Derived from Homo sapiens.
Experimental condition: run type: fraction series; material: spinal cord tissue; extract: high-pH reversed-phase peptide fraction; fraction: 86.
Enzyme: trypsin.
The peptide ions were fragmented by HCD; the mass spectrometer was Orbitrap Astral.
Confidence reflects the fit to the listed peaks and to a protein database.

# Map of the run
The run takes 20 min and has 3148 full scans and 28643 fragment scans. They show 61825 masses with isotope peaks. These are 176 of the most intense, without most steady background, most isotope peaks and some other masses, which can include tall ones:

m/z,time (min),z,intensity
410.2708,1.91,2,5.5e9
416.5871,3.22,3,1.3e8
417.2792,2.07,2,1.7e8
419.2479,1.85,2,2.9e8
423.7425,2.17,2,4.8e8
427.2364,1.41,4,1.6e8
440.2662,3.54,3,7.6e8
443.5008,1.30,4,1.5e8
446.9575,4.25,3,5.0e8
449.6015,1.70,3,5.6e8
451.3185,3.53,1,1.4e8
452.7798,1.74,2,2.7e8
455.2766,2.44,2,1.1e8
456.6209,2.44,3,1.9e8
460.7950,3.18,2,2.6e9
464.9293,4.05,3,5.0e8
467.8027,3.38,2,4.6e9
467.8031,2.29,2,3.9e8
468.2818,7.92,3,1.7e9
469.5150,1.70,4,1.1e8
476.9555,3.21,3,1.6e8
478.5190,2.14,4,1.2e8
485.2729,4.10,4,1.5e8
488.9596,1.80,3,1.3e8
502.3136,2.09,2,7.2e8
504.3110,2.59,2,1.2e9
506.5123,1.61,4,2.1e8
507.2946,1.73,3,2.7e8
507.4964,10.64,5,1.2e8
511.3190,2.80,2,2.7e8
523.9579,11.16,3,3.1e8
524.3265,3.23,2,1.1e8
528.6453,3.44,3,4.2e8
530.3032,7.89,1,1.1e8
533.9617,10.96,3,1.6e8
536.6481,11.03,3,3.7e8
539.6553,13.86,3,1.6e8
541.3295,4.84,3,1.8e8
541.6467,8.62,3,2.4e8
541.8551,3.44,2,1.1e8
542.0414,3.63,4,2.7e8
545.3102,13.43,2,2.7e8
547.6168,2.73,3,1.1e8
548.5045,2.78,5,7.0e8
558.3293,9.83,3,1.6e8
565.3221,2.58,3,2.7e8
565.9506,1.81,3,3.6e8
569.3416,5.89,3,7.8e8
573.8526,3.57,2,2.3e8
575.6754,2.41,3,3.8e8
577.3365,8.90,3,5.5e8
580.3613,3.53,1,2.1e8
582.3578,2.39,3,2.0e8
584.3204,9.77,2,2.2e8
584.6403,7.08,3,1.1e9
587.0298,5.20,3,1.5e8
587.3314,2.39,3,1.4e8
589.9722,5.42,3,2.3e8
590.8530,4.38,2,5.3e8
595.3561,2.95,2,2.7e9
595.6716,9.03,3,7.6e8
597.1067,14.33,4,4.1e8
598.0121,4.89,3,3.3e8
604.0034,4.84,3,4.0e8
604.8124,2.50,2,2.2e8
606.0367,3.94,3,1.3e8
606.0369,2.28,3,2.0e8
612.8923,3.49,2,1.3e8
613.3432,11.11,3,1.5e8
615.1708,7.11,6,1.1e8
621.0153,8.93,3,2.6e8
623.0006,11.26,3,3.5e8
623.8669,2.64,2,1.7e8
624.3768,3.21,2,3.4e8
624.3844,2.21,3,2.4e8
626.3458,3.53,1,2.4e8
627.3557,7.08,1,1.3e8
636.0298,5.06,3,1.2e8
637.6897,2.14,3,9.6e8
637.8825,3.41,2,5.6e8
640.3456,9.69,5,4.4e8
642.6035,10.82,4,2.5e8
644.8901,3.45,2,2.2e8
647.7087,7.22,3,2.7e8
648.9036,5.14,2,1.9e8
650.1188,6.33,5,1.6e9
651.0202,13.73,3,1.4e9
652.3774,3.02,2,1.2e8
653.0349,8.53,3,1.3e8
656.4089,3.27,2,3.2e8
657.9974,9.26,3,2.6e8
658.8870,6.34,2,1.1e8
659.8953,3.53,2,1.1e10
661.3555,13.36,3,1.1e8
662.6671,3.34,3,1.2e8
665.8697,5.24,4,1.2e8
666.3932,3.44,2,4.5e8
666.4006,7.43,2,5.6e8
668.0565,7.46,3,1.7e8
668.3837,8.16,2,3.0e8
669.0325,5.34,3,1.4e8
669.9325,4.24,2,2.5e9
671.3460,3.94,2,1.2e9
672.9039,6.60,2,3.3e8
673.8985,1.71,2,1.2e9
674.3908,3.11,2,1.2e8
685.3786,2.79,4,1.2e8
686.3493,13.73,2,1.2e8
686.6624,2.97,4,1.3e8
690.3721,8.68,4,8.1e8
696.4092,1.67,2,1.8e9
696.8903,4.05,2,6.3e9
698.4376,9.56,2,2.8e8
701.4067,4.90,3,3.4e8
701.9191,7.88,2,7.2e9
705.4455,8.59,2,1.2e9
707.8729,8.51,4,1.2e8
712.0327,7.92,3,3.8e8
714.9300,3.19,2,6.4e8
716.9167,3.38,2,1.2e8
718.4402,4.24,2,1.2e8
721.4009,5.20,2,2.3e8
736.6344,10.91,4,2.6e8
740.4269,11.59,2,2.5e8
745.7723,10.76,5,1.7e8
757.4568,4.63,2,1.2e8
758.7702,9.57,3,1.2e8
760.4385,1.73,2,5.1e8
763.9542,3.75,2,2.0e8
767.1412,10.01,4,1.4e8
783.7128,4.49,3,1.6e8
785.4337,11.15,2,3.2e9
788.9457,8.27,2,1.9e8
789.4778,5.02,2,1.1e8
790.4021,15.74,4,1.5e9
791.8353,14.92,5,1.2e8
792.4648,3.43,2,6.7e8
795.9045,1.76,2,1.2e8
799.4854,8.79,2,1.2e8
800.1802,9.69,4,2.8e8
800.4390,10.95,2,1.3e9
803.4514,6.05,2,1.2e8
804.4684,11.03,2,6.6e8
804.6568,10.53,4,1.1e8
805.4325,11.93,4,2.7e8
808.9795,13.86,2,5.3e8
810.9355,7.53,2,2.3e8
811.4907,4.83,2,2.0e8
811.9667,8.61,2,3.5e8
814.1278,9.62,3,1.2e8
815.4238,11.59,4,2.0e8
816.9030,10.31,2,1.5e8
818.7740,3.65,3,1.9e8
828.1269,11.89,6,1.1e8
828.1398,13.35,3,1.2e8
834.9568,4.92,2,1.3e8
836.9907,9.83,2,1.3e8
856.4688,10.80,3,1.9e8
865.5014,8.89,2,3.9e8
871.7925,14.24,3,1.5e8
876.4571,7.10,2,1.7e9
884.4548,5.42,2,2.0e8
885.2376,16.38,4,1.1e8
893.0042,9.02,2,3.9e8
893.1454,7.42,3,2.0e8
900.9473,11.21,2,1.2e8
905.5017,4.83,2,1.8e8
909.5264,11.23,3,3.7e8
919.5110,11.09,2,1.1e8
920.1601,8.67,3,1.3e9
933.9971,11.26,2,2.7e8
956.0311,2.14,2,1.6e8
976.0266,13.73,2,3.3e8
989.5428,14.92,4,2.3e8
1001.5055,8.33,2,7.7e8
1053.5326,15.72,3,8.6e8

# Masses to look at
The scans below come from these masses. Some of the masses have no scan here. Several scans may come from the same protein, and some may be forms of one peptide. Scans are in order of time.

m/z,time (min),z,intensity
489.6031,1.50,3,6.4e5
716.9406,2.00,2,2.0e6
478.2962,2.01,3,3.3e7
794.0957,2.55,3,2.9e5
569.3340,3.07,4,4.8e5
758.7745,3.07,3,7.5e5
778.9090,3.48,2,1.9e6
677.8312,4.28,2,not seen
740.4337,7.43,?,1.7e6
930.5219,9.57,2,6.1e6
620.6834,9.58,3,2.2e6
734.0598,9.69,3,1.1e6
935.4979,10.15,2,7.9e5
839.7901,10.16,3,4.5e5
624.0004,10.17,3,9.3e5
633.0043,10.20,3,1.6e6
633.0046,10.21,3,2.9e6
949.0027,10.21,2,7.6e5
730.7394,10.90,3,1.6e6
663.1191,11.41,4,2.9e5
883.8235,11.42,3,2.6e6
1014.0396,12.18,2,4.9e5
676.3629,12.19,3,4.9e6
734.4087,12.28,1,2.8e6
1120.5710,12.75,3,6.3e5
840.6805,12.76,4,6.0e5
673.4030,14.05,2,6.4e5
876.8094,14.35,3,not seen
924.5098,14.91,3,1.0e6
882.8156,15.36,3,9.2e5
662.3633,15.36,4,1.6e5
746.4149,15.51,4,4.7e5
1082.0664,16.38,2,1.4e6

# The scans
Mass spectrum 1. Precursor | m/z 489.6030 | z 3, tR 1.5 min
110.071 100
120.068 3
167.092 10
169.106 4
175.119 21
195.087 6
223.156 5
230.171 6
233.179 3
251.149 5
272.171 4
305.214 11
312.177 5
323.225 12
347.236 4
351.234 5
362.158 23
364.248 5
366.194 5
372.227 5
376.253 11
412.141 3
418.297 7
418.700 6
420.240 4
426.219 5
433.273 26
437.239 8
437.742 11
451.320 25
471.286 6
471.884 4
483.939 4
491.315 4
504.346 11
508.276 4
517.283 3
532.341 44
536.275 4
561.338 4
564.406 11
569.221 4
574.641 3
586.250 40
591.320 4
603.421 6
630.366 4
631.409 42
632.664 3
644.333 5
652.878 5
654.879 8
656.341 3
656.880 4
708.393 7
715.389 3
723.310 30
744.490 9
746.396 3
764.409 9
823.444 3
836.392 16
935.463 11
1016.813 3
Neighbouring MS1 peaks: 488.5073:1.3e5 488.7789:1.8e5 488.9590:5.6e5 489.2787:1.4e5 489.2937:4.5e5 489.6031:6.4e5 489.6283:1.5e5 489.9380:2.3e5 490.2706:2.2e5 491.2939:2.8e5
Peptide: (+304.21)-AGVVIHC(+57.02)NHR [99%]
Peak identities: 110.071 imm(H); 175.119 y1; 223.156 int(IH-CO); 251.149 int(IH); 305.214 whole tag; 312.177 y2; 362.158 y5^2+; 376.253 b1; 412.141 int(HC(+57.02)N); 418.700 y6^2+; 426.219 y3; 433.273 b2; 504.346 a3; 532.341 b3; 569.221 y4-NH3; 586.250 y4; 631.409 b4; 723.310 y5; 744.490 b5; 836.392 y6; 935.463 y7

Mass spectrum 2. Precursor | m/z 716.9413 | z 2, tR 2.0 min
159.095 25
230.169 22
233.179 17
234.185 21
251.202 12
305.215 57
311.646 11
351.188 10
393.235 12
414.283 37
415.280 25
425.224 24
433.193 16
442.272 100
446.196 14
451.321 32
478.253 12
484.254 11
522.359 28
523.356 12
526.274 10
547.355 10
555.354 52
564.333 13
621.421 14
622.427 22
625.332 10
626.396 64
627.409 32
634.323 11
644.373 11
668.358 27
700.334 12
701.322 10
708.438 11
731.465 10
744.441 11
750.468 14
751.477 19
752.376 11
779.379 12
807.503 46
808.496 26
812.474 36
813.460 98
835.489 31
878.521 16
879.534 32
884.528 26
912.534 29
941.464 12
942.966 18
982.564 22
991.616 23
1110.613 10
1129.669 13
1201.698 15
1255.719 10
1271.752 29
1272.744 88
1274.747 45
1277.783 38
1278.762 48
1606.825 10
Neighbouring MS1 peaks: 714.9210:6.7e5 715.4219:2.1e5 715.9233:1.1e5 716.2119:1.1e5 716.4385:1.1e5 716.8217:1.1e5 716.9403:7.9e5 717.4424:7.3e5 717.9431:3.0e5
Peptide: (+304.21)-HLAGEVAK(+304.21) [99%]
Peak identities: 305.215 whole tag; 414.283 a1; 442.272 b1; 451.321 y1; 522.359 y2; 555.354 b2; 621.421 y3; 626.396 b3; 708.438 precursor-NH3^2+; 750.468 y4; 807.503 y5; 812.474 b5; 878.521 y6; 982.564 b7; 991.616 y7

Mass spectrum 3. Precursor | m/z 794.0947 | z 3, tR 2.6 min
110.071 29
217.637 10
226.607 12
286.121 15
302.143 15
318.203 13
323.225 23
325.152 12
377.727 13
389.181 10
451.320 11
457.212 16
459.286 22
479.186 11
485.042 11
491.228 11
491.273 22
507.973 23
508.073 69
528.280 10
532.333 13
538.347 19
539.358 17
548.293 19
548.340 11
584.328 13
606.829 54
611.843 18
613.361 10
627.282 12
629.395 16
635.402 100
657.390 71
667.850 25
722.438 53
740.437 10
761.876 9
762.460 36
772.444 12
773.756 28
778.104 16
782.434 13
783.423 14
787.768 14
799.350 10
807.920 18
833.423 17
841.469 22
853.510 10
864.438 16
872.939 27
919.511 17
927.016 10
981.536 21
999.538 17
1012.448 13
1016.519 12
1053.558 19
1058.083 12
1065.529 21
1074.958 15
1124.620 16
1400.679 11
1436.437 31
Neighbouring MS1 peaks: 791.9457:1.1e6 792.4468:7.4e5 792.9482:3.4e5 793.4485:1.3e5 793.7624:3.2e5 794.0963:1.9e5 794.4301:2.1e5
Peptide: (+304.21)-PGPTPSGTN(+0.98)VGSSGRSPSK(+304.21) as its M+1 isotope [80%]; else something unlisted [20%]
Peak identities: 318.203 y3^2+; 451.320 y1; 459.286 b2; 538.347 y2; 629.395 a4; 635.402 y3; 657.390 b4; 722.438 y4; 787.768 precursor-H2O^3+; 841.469 b6; 864.438 b16-NH3^2+; 872.939 b16^2+; 981.536 b8-H2O; 999.538 b8

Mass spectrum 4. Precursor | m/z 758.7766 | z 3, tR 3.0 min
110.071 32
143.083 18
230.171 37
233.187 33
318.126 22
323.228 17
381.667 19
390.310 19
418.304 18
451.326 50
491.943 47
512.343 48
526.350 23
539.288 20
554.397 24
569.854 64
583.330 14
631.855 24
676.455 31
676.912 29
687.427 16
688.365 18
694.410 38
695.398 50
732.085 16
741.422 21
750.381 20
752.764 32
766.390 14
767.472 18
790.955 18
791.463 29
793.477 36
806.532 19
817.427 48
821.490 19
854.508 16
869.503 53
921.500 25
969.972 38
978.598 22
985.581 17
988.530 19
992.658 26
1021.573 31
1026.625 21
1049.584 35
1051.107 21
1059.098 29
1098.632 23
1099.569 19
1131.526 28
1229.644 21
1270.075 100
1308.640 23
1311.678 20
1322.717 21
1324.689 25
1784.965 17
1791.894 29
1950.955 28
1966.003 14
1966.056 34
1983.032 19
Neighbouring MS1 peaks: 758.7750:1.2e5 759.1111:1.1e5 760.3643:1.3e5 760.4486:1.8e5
Peptide: (+304.21)-K(+304.21)VGGTSDVEVNEK(+304.21) [99%]
Peak identities: 451.326 y1; 526.350 b5^2+; 569.854 b6^2+; 676.912 b8^2+; 694.410 y3; 741.422 b9^2+; 752.764 precursor-H2O^3+; 790.955 b10^2+; 791.463 b10^2+ iso1; 793.477 y4; 1021.573 y6; 1324.689 y9

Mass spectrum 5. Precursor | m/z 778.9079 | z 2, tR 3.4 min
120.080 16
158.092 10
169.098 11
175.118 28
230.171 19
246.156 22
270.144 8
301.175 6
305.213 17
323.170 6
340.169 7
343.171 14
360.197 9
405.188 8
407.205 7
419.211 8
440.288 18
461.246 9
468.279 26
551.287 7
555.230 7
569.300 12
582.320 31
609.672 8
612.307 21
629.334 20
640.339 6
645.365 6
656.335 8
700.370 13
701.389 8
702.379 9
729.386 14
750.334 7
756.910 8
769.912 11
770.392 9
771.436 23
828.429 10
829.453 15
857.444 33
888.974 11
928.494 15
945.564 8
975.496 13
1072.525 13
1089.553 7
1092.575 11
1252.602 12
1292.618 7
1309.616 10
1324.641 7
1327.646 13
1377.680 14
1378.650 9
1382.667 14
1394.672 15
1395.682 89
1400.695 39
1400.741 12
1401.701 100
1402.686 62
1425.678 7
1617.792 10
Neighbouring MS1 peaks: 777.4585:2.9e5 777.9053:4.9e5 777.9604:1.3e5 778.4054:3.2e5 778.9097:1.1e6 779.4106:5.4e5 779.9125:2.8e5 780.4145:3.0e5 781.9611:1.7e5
Peptide: (+304.21)-YNFQAPATNAR [99%]
Peak identities: 120.080 imm(F); 158.092 y1-NH3; 175.118 y1; 246.156 y2; 270.144 int(PAT); 305.213 whole tag; 343.171 y3-NH3; 360.197 y3; 461.246 y4; 468.279 b1; 582.320 b2; 612.307 y6-NH3; 629.334 y6; 700.370 y7; 701.389 a3; 729.386 b3; 770.392 precursor-NH3^2+; 828.429 y8; 829.453 a4; 857.444 b4; 975.496 y9

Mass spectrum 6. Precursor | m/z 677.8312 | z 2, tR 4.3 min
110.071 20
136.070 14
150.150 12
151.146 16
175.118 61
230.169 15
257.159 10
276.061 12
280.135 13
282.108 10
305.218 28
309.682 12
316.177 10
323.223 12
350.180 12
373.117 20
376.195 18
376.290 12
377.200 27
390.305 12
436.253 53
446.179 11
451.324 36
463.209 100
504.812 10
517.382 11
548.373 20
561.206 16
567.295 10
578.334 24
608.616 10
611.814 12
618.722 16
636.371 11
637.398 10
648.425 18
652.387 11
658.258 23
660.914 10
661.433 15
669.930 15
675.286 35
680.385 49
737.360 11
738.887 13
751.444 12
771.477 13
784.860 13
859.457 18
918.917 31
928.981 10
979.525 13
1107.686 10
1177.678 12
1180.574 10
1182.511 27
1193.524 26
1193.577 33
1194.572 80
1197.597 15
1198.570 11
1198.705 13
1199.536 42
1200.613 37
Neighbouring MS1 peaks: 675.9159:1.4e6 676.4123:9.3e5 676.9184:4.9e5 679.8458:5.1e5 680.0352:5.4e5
Peptide: (+304.21)-MMIPDC(+57.02)QR [50%]; else something unlisted [50%]
Peak identities: 175.118 y1; 373.117 int(PDC(+57.02)); 436.253 b1; 446.179 y3-NH3; 463.209 y3; 561.206 y4-NH3; 567.295 b2; 652.387 a3; 658.258 y5-NH3; 675.286 y5; 680.385 b3

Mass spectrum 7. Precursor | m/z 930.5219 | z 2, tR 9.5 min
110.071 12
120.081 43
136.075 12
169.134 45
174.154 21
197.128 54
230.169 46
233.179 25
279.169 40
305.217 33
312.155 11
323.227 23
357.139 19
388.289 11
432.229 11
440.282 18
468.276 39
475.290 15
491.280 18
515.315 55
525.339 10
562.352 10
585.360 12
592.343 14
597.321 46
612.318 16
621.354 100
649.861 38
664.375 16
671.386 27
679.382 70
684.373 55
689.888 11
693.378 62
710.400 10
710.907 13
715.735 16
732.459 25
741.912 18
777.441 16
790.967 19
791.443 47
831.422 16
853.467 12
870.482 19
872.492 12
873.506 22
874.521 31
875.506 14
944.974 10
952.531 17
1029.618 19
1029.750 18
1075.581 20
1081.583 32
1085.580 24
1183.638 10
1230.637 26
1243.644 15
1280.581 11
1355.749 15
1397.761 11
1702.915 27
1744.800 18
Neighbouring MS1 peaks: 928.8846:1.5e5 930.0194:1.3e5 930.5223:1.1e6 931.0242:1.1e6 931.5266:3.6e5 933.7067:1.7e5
Peptide: (+304.21)-YEK(+304.21)PDGSPVFI [99%]
Peak identities: 120.081 imm(F); 136.075 imm(Y); 279.169 y2; 357.139 int(PDGS); 440.282 a1; 468.276 b1; 475.290 y4; 597.321 b2; 621.354 b5^2+; 649.861 b6^2+; 684.373 b7-H2O^2+; 693.378 b7^2+; 741.912 b8^2+; 791.443 b9^2+; 831.422 y8; 1029.618 b3

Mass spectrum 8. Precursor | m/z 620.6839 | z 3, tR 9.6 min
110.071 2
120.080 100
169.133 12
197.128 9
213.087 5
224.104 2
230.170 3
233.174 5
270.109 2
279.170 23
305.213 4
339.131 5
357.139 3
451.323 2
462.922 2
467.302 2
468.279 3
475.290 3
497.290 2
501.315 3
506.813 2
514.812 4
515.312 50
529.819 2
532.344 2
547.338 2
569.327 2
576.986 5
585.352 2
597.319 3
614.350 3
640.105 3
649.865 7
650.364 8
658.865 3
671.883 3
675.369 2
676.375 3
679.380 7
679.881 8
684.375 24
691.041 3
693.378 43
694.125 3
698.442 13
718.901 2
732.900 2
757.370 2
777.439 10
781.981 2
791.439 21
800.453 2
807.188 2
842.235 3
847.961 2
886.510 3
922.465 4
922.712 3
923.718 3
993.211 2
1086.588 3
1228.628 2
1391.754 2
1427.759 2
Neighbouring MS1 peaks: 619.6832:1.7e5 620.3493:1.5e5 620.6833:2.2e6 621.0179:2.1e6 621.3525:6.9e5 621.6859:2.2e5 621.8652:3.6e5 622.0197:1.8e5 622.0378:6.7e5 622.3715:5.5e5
Same neutral mass as scan 7, at another charge and at about the same time. Recurring here: that scan's b1, b2, b6^2+, b7^2+, b9^2+, y2 and y4.
Peptide: (+304.21)-YEK(+304.21)PDGSPVFI [98%]
Peak identities: 120.080 imm(F); 169.133 int(PV-CO); 197.128 int(PV); 213.087 int(PD); 270.109 int(PDG); 279.170 y2; 305.213 whole tag; 357.139 int(PDGS); 468.279 b1; 475.290 y4; 515.312 b3^2+; 569.327 a2; 597.319 b2; 649.865 b6^2+; 650.364 b6^2+ iso1; 684.375 b7-H2O^2+; 693.378 b7^2+; 732.900 b8-H2O^2+; 791.439 b9^2+

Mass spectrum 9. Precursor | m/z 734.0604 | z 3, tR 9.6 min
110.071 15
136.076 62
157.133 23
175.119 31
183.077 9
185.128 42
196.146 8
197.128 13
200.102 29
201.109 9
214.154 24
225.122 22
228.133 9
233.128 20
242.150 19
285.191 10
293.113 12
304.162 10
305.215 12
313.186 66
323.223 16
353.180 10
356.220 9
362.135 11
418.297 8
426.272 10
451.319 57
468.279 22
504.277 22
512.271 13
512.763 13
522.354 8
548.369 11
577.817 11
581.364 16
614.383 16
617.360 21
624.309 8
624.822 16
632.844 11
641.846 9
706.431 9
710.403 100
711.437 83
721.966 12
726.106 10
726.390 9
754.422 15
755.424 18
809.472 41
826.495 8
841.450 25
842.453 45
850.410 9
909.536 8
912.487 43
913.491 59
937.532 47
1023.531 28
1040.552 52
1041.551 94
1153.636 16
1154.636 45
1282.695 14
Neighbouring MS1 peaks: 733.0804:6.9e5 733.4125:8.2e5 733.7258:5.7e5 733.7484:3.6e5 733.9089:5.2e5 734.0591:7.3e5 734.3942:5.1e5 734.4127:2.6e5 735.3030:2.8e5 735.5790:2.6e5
Peptide: unidentified

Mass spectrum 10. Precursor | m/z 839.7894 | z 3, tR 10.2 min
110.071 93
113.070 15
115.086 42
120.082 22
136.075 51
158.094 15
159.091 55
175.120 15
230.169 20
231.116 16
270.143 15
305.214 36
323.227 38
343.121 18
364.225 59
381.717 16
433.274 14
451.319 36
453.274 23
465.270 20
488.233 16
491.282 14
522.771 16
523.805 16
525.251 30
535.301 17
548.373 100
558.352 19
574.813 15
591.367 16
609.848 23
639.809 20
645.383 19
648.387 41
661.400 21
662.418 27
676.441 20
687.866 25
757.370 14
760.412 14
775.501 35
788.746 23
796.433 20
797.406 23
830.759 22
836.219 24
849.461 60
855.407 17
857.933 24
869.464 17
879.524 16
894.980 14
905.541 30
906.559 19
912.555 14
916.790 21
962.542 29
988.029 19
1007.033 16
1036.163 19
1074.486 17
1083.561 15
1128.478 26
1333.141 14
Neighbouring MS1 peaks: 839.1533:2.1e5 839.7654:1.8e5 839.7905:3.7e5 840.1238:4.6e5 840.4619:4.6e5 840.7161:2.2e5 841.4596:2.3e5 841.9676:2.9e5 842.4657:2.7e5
Peptide: (+304.21)-ETLNSIWNVEDHINPK(+304.21) [99%]
Peak identities: 110.071 imm(H); 159.091 imm(W); 305.214 whole tag; 451.319 y1; 535.301 b2; 548.373 y2; 645.383 y3-NH3; 648.387 b3; 662.418 y3; 775.501 y4; 849.461 b5; 869.464 y12-H2O^2+; 912.555 y5; 962.542 b6

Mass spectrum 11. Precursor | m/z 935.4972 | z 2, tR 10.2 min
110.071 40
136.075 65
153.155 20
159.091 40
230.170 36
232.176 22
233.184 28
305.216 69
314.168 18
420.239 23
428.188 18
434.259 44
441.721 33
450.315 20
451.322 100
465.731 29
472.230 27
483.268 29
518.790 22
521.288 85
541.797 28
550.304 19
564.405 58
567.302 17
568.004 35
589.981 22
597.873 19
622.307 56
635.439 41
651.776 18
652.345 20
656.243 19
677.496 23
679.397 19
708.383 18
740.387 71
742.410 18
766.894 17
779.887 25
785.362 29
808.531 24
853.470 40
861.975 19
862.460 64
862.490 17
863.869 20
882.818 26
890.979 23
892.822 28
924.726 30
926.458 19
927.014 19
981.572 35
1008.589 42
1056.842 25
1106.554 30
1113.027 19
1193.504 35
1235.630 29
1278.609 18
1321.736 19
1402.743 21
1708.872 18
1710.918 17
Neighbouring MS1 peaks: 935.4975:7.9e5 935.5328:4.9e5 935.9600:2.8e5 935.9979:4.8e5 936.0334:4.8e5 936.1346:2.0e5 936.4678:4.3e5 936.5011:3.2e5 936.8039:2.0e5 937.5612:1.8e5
Peptide: (+304.21)-DSDYYNMLLK(+304.21) [99%]
Peak identities: 136.075 imm(Y); 305.216 whole tag; 420.239 b1; 451.322 y1; 564.405 y2; 622.307 b3; 677.496 y3; 785.362 b4; 808.531 y4; 1193.504 b7

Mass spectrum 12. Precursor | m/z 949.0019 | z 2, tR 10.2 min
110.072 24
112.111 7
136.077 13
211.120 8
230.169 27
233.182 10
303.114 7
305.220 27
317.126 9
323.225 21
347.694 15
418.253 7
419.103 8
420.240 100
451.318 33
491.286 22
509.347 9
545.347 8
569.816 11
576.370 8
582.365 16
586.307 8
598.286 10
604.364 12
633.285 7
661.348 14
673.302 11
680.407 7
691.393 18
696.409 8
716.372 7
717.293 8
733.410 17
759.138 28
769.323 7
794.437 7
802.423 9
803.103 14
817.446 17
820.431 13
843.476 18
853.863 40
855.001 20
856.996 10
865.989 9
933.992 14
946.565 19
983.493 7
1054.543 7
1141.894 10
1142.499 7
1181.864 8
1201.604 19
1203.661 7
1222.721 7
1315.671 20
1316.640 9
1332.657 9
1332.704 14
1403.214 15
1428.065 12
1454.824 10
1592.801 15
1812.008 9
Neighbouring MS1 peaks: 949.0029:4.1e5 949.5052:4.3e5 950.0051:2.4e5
Peptide: (+304.21)-N(+0.98)ALESYAFNMK(+304.21) [99%]
Peak identities: 136.077 imm(Y); 420.240 b1; 451.318 y1; 491.286 b2; 576.370 a3; 582.365 y2; 604.364 b3; 696.409 y3; 716.372 b4-NH3; 733.410 b4; 802.423 b5-H2O; 820.431 b5; 843.476 y4; 983.493 b6; 1054.543 b7; 1201.604 b8; 1315.671 b9

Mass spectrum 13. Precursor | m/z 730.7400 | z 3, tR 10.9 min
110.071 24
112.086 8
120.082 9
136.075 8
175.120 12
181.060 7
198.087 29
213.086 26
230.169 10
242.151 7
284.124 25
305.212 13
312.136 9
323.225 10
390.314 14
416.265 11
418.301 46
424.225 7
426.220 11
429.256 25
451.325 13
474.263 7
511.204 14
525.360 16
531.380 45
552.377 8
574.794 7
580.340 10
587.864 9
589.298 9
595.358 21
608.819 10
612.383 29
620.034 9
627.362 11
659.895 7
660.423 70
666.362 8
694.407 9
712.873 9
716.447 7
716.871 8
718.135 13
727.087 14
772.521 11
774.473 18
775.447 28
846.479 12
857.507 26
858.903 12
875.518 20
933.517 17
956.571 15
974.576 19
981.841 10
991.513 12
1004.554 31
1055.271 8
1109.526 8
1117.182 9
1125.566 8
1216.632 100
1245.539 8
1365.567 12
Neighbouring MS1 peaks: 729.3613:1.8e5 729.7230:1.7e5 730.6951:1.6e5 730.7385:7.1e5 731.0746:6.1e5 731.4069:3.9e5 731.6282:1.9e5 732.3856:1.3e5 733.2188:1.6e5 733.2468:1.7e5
Peptide: (+304.21)-ILENTVPDASAYPVLQR [99%]
Peak identities: 112.086 imm(R-NH3); 136.075 imm(Y); 175.120 y1; 213.086 int(PD); 242.151 int(LQ); 284.124 int(PDA); 305.212 whole tag; 416.265 y3; 418.301 b1; 531.380 b2; 595.358 y5-NH3; 608.819 y11^2+; 612.383 y5; 660.423 b3; 774.473 b4; 775.447 y6; 846.479 y7; 857.507 b5-H2O; 875.518 b5; 933.517 y8; 956.571 b6-H2O; 974.576 b6; 1004.554 y9; 1216.632 y11

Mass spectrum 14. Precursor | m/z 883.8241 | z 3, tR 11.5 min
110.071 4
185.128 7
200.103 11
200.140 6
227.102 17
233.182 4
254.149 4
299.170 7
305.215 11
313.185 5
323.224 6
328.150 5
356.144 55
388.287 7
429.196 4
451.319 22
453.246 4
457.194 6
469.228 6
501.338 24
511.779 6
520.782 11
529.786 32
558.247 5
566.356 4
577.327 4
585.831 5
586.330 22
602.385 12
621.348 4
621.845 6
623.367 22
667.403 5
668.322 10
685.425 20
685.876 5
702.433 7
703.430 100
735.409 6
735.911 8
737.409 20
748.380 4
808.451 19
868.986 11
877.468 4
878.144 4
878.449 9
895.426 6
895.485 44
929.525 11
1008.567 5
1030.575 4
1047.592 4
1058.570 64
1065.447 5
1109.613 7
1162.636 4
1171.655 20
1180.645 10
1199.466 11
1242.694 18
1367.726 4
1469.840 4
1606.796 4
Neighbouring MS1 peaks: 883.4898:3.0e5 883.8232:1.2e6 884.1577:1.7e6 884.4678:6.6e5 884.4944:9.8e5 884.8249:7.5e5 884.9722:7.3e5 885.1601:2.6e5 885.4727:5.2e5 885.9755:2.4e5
Peptide: (+304.21)-PVTTPEEIAQVATISANGDK(+304.21) [99%]
Peak identities: 185.128 int(IA); 200.103 int(AQ); 227.102 int(PE); 299.170 int(AQV); 305.215 whole tag; 313.185 int(IAQ); 328.150 int(TPE); 356.144 int(PEE); 429.196 int(TTPE); 451.319 y1; 457.194 int(TPEE); 469.228 int(PEEI); 501.338 b2; 566.356 y2; 602.385 b3; 623.367 y3; 668.322 int(PEEIAQ); 685.425 b4-H2O; 703.430 b4; 737.409 y4; 808.451 y5; 877.468 y6-H2O; 878.144 precursor-NH3^3+; 878.449 y6-NH3; 895.485 y6; 929.525 b6; 1008.567 y7; 1030.575 a7; 1058.570 b7; 1109.613 y8; 1162.636 y9-H2O; 1171.655 b8; 1180.645 y9; 1242.694 b9; 1469.840 b11

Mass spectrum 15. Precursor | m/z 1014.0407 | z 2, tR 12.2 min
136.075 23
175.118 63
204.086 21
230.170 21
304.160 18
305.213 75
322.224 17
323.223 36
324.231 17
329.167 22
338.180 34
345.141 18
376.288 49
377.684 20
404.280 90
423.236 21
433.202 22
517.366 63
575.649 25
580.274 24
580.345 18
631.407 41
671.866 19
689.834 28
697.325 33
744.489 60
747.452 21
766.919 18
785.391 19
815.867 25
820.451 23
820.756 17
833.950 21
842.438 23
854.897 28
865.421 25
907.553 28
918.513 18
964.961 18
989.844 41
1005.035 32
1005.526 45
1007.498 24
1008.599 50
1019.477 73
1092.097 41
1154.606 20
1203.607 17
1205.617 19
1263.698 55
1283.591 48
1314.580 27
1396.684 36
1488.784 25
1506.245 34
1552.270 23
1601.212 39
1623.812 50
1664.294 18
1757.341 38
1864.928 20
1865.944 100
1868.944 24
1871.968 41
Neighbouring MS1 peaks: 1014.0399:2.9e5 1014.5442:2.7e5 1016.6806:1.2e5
Peptide: (+304.21)-VLNLYTPVNEFEER [99%]
Peak identities: 136.075 imm(Y); 175.118 y1; 304.160 y2; 305.213 whole tag; 376.288 a1; 404.280 b1; 433.202 y3; 517.366 b2; 580.274 y4; 631.407 b3; 689.834 y11-H2O^2+; 744.489 b4; 907.553 b5; 1005.035 precursor-H2O^2+; 1005.526 precursor-NH3^2+; 1008.599 b6; 1019.477 y8; 1283.591 y10; 1396.684 y11; 1623.812 y13

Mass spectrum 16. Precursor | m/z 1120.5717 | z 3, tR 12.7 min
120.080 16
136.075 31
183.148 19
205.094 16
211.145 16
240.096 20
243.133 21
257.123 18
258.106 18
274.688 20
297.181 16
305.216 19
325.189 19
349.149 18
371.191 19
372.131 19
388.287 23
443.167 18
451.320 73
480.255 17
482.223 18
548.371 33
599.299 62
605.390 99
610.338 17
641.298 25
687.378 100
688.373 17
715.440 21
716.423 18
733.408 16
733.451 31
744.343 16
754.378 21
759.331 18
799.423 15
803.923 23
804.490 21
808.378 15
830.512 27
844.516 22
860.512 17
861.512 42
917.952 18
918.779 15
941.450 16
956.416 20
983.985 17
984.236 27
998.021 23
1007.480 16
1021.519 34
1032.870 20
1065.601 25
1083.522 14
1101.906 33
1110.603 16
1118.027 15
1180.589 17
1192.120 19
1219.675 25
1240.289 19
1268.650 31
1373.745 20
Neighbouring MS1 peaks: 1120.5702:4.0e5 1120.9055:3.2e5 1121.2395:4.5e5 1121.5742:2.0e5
Peptide: ELEQVC(+57.02)NPIISGLYQGAGGPGPGGFGAQGPK(+304.21) [90%]
Peak identities: 120.080 imm(F); 136.075 imm(Y); 183.148 int(PI-CO); 211.145 int(PI); 240.096 int(EQ-H2O); 243.133 b2; 257.123 int(QGA); 258.106 int(EQ); 274.688 y2^2+; 305.216 whole tag; 325.189 int(NPI); 349.149 int(YQG); 371.191 int(LEQ); 372.131 int(C(+57.02)NP); 451.320 y1; 482.223 b4-H2O; 548.371 y2; 599.299 b5; 605.390 y3; 610.338 y10^2+; 687.378 y12^2+; 715.440 y4-H2O; 716.423 y4-NH3; 733.451 y4; 759.331 b6; 804.490 y5; 861.512 y6; 1065.601 y8; 1083.522 b9; 1219.675 y10; 1373.745 y12

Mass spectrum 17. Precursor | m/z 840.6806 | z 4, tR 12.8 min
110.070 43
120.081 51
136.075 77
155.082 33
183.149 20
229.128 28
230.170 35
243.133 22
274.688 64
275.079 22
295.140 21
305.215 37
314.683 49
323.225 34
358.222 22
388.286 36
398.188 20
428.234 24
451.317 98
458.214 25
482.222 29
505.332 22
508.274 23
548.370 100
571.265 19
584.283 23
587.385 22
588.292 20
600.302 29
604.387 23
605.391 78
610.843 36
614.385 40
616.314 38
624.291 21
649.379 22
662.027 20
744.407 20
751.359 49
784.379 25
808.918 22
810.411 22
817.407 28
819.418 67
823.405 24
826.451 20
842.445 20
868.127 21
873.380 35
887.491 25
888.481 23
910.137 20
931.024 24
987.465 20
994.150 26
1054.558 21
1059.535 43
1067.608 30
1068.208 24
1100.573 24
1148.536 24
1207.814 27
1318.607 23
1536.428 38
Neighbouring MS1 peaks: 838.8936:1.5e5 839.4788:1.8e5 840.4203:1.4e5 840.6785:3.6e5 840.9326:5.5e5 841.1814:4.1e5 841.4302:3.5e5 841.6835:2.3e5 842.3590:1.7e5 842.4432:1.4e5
The same neutral mass as scan 16, in a different charge state and at about the same time. The peaks in common include scan 16's b2, y1, y2, y2^2+ and y3.
Peptide: ELEQVC(+57.02)NPIISGLYQGAGGPGPGGFGAQGPK(+304.21) [60%]; else something unlisted [40%]
Peak identities: 120.081 imm(F); 136.075 imm(Y); 243.133 b2; 274.688 y2^2+; 305.215 whole tag; 451.317 y1; 482.222 b4-H2O; 548.370 y2; 587.385 y3-H2O; 605.391 y3; 873.380 b7

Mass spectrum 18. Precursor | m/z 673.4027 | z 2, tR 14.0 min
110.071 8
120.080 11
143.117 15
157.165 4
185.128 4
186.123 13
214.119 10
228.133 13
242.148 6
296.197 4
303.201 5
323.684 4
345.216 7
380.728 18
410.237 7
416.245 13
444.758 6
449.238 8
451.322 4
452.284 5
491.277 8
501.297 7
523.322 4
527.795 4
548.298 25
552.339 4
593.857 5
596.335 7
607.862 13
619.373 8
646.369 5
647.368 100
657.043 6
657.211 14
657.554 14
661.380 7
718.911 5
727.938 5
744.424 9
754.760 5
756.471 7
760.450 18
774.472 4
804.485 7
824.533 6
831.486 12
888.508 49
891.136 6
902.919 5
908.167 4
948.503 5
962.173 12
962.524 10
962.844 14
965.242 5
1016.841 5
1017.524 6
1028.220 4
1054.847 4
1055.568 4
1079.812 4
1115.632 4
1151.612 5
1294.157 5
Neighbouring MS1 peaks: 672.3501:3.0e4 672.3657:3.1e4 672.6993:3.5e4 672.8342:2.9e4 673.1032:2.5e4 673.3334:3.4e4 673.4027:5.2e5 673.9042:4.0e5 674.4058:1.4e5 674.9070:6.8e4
Peptide: (+304.21)-DAGVIAGLNVL [99%]
Peak identities: 228.133 int(AGV); 242.148 int(IAG); 491.277 b2; 548.298 b3; 619.373 a4; 647.368 b4; 760.450 b5; 831.486 b6; 888.508 b7; 1115.632 b9

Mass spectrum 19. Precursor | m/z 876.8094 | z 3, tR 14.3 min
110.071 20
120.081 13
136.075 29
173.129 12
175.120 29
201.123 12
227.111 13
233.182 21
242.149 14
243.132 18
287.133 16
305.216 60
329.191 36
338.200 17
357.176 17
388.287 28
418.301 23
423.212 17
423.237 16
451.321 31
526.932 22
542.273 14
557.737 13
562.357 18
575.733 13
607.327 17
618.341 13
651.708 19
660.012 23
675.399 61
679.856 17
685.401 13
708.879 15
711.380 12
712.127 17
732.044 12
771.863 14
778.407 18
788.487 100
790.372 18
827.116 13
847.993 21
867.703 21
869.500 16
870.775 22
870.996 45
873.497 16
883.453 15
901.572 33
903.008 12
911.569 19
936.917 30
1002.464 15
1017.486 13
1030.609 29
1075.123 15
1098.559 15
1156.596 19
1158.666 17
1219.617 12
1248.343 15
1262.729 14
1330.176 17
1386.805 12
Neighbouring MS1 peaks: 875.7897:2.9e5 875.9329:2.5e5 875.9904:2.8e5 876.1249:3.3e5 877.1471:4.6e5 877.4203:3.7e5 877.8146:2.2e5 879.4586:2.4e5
Peptide: (+304.21)-IQEIIEQLDVTTSEYE(-18.01)K(+304.21) [50%]; else (+304.21)-IQEIIEQLDVT(-18.01)TSEYEK(+304.21) [10%]; else (+304.21)-IQEIIEQLDVTT(-18.01)SEYEK(+304.21) [10%]; else (+304.21)-IQEIIEQLDVTTS(-18.01)EYEK(+304.21) [10%]; else something unlisted [20%]
Peak identities for the leading candidate: 136.075 imm(Y); 305.216 whole tag; 357.176 int(QLD); 418.301 b1; 451.321 y1; 562.357 y2; 675.399 b3; 788.487 b4; 901.572 b5; 1030.609 b6; 1158.666 b7; 1386.805 b9

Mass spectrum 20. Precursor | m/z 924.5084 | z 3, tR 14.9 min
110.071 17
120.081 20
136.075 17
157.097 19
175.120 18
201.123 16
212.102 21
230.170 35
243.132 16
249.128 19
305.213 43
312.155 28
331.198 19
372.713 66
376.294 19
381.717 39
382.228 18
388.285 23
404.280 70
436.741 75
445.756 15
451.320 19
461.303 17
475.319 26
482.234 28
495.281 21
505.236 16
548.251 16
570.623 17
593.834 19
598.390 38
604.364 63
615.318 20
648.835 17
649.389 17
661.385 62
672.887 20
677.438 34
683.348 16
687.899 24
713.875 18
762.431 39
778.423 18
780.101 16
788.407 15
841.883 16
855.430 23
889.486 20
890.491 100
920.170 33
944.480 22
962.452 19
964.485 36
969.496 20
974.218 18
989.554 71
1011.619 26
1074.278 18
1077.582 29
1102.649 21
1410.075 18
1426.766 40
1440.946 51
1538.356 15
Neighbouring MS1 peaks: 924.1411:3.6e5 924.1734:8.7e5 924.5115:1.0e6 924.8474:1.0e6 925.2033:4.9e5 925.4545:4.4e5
Peptide: unknown

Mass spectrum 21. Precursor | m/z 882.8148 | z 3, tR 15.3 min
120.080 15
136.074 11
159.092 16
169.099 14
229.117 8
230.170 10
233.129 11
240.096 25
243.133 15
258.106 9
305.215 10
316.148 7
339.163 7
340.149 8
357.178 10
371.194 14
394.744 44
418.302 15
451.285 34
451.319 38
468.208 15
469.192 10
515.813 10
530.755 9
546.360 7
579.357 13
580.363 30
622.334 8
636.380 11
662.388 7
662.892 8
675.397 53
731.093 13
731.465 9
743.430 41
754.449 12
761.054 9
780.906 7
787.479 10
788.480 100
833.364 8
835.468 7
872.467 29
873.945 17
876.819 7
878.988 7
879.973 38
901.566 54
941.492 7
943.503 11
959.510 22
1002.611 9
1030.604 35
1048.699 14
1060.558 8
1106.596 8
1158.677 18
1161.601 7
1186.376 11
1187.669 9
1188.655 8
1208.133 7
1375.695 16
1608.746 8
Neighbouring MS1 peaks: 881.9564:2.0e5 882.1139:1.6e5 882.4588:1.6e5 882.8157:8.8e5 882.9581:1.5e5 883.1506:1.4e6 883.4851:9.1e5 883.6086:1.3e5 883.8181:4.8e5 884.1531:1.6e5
Peptide: (+304.21)-IQEIIEQLDVTTSEYEK(+304.21) [99%]
Peak identities: 136.074 imm(Y); 229.117 int(LD); 243.133 int(EI); 305.215 whole tag; 316.148 int(DVT); 357.178 int(QLD); 371.194 int(QEI); 418.302 b1; 451.319 y1; 546.360 b2; 580.363 y2; 622.334 y8-NH3^2+; 675.397 b3; 743.430 y3; 788.480 b4; 872.467 y4; 876.819 precursor-H2O^3+; 901.566 b5; 941.492 y5-H2O; 959.510 y5; 1002.611 a6; 1030.604 b6; 1060.558 y6; 1158.677 b7; 1161.601 y7; 1375.695 y9

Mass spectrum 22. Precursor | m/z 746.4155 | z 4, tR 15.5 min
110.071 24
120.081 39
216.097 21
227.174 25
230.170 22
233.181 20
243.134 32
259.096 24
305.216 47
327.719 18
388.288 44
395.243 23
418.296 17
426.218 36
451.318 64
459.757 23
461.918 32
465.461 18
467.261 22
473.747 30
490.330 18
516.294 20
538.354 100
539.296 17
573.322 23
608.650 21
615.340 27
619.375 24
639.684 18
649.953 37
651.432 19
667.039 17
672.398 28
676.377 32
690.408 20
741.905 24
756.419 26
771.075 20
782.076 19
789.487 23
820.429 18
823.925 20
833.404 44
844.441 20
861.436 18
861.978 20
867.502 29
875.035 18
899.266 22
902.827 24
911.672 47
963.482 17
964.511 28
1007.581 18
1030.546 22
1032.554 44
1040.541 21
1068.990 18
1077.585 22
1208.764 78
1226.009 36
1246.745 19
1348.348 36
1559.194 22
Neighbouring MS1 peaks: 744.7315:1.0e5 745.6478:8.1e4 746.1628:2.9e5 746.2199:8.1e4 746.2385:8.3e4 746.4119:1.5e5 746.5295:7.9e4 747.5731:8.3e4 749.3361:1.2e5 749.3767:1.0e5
Peptide: (+304.21)-IEELENLLQQGGSGVIETDLSK(+304.21) as its M+2 isotope [90%]
Peak identities: 418.296 b1; 451.318 y1; 538.354 y2; 651.432 y3; 676.377 b3; 861.978 y14^2+; 867.502 y5; 1032.554 b6

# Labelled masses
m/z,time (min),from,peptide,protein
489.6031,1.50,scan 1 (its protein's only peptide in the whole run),(+304.21)-AGVVIHC(+57.02)NHR,SRD5A3 (rests on one peptide)
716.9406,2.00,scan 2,(+304.21)-HLAGEVAK(+304.21),PSMD2
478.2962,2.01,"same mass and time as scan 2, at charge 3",(+304.21)-HLAGEVAK(+304.21),PSMD2
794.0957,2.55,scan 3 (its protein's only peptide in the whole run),(+304.21)-PGPTPSGTN(+0.98)VGSSGRSPSK(+304.21) as its M+1 isotope (uncertain),"SEC61B, if the peptide is right (rests on one peptide)"
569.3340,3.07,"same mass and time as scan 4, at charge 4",(+304.21)-K(+304.21)VGGTSDVEVNEK(+304.21),HSPD1
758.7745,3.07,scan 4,(+304.21)-K(+304.21)VGGTSDVEVNEK(+304.21),HSPD1
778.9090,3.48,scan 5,(+304.21)-YNFQAPATNAR,CNTNAP2
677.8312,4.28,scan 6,(+304.21)-MMIPDC(+57.02)QR (uncertain),"TBCA, if the peptide is right"
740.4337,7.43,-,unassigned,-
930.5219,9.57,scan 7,(+304.21)-YEK(+304.21)PDGSPVFI,ALCAM
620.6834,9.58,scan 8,(+304.21)-YEK(+304.21)PDGSPVFI,ALCAM
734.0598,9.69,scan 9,unassigned,-
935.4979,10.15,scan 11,(+304.21)-DSDYYNMLLK(+304.21),AP2B1
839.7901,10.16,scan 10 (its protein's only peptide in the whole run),(+304.21)-ETLNSIWNVEDHINPK(+304.21),POMT2 (rests on one peptide)
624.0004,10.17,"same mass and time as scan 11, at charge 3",(+304.21)-DSDYYNMLLK(+304.21),AP2B1
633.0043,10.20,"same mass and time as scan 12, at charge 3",(+304.21)-N(+0.98)ALESYAFNMK(+304.21),HSPA1A (or a close relative)
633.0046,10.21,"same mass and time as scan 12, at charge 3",(+304.21)-N(+0.98)ALESYAFNMK(+304.21),HSPA1A (or a close relative)
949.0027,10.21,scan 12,(+304.21)-N(+0.98)ALESYAFNMK(+304.21),HSPA1A (or a close relative)
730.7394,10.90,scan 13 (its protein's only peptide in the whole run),(+304.21)-ILENTVPDASAYPVLQR,ARHGEF37 (rests on one peptide)
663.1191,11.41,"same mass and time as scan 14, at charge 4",(+304.21)-PVTTPEEIAQVATISANGDK(+304.21),HSPD1
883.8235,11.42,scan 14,(+304.21)-PVTTPEEIAQVATISANGDK(+304.21),HSPD1
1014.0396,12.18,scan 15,(+304.21)-VLNLYTPVNEFEER,MYO5A
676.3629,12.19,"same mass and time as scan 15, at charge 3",(+304.21)-VLNLYTPVNEFEER,MYO5A
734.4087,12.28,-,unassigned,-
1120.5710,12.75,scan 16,ELEQVC(+57.02)NPIISGLYQGAGGPGPGGFGAQGPK(+304.21),HSPA1A
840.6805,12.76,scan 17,ELEQVC(+57.02)NPIISGLYQGAGGPGPGGFGAQGPK(+304.21) (uncertain),"HSPA1A, if the peptide is right"
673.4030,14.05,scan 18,(+304.21)-DAGVIAGLNVL,HSPA1A (or a close relative)
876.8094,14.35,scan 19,(+304.21)-IQEIIEQLDVTTSEYE(-18.01)K(+304.21) (only a guess),"HSPD1, if the peptide is right"
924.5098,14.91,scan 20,unassigned,-
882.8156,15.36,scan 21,(+304.21)-IQEIIEQLDVTTSEYEK(+304.21),HSPD1
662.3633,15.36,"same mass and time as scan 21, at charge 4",(+304.21)-IQEIIEQLDVTTSEYEK(+304.21),HSPD1
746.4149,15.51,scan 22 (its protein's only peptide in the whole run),(+304.21)-IEELENLLQQGGSGVIETDLSK(+304.21) as its M+2 isotope,TRIP11 (rests on one peptide)
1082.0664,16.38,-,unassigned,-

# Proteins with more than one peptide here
- Scans 4, 14 and 21: 3 peptides of 60 kDa heat shock protein, mitochondrial (HSPD1, P10809). These scans cover residues 161-180, 371-387 and 405-417 of its 573 residues. Scan 19 may belong here too.
- Scans 12, 16 and 18: 3 peptides of Heat shock 70 kDa protein 1A (HSPA1A, P0DMV8). These scans cover residues 160-170, 540-550 and 598-628 of its 641 residues. 2 of the peptides could also come from a close relative. Scan 17 may belong here too.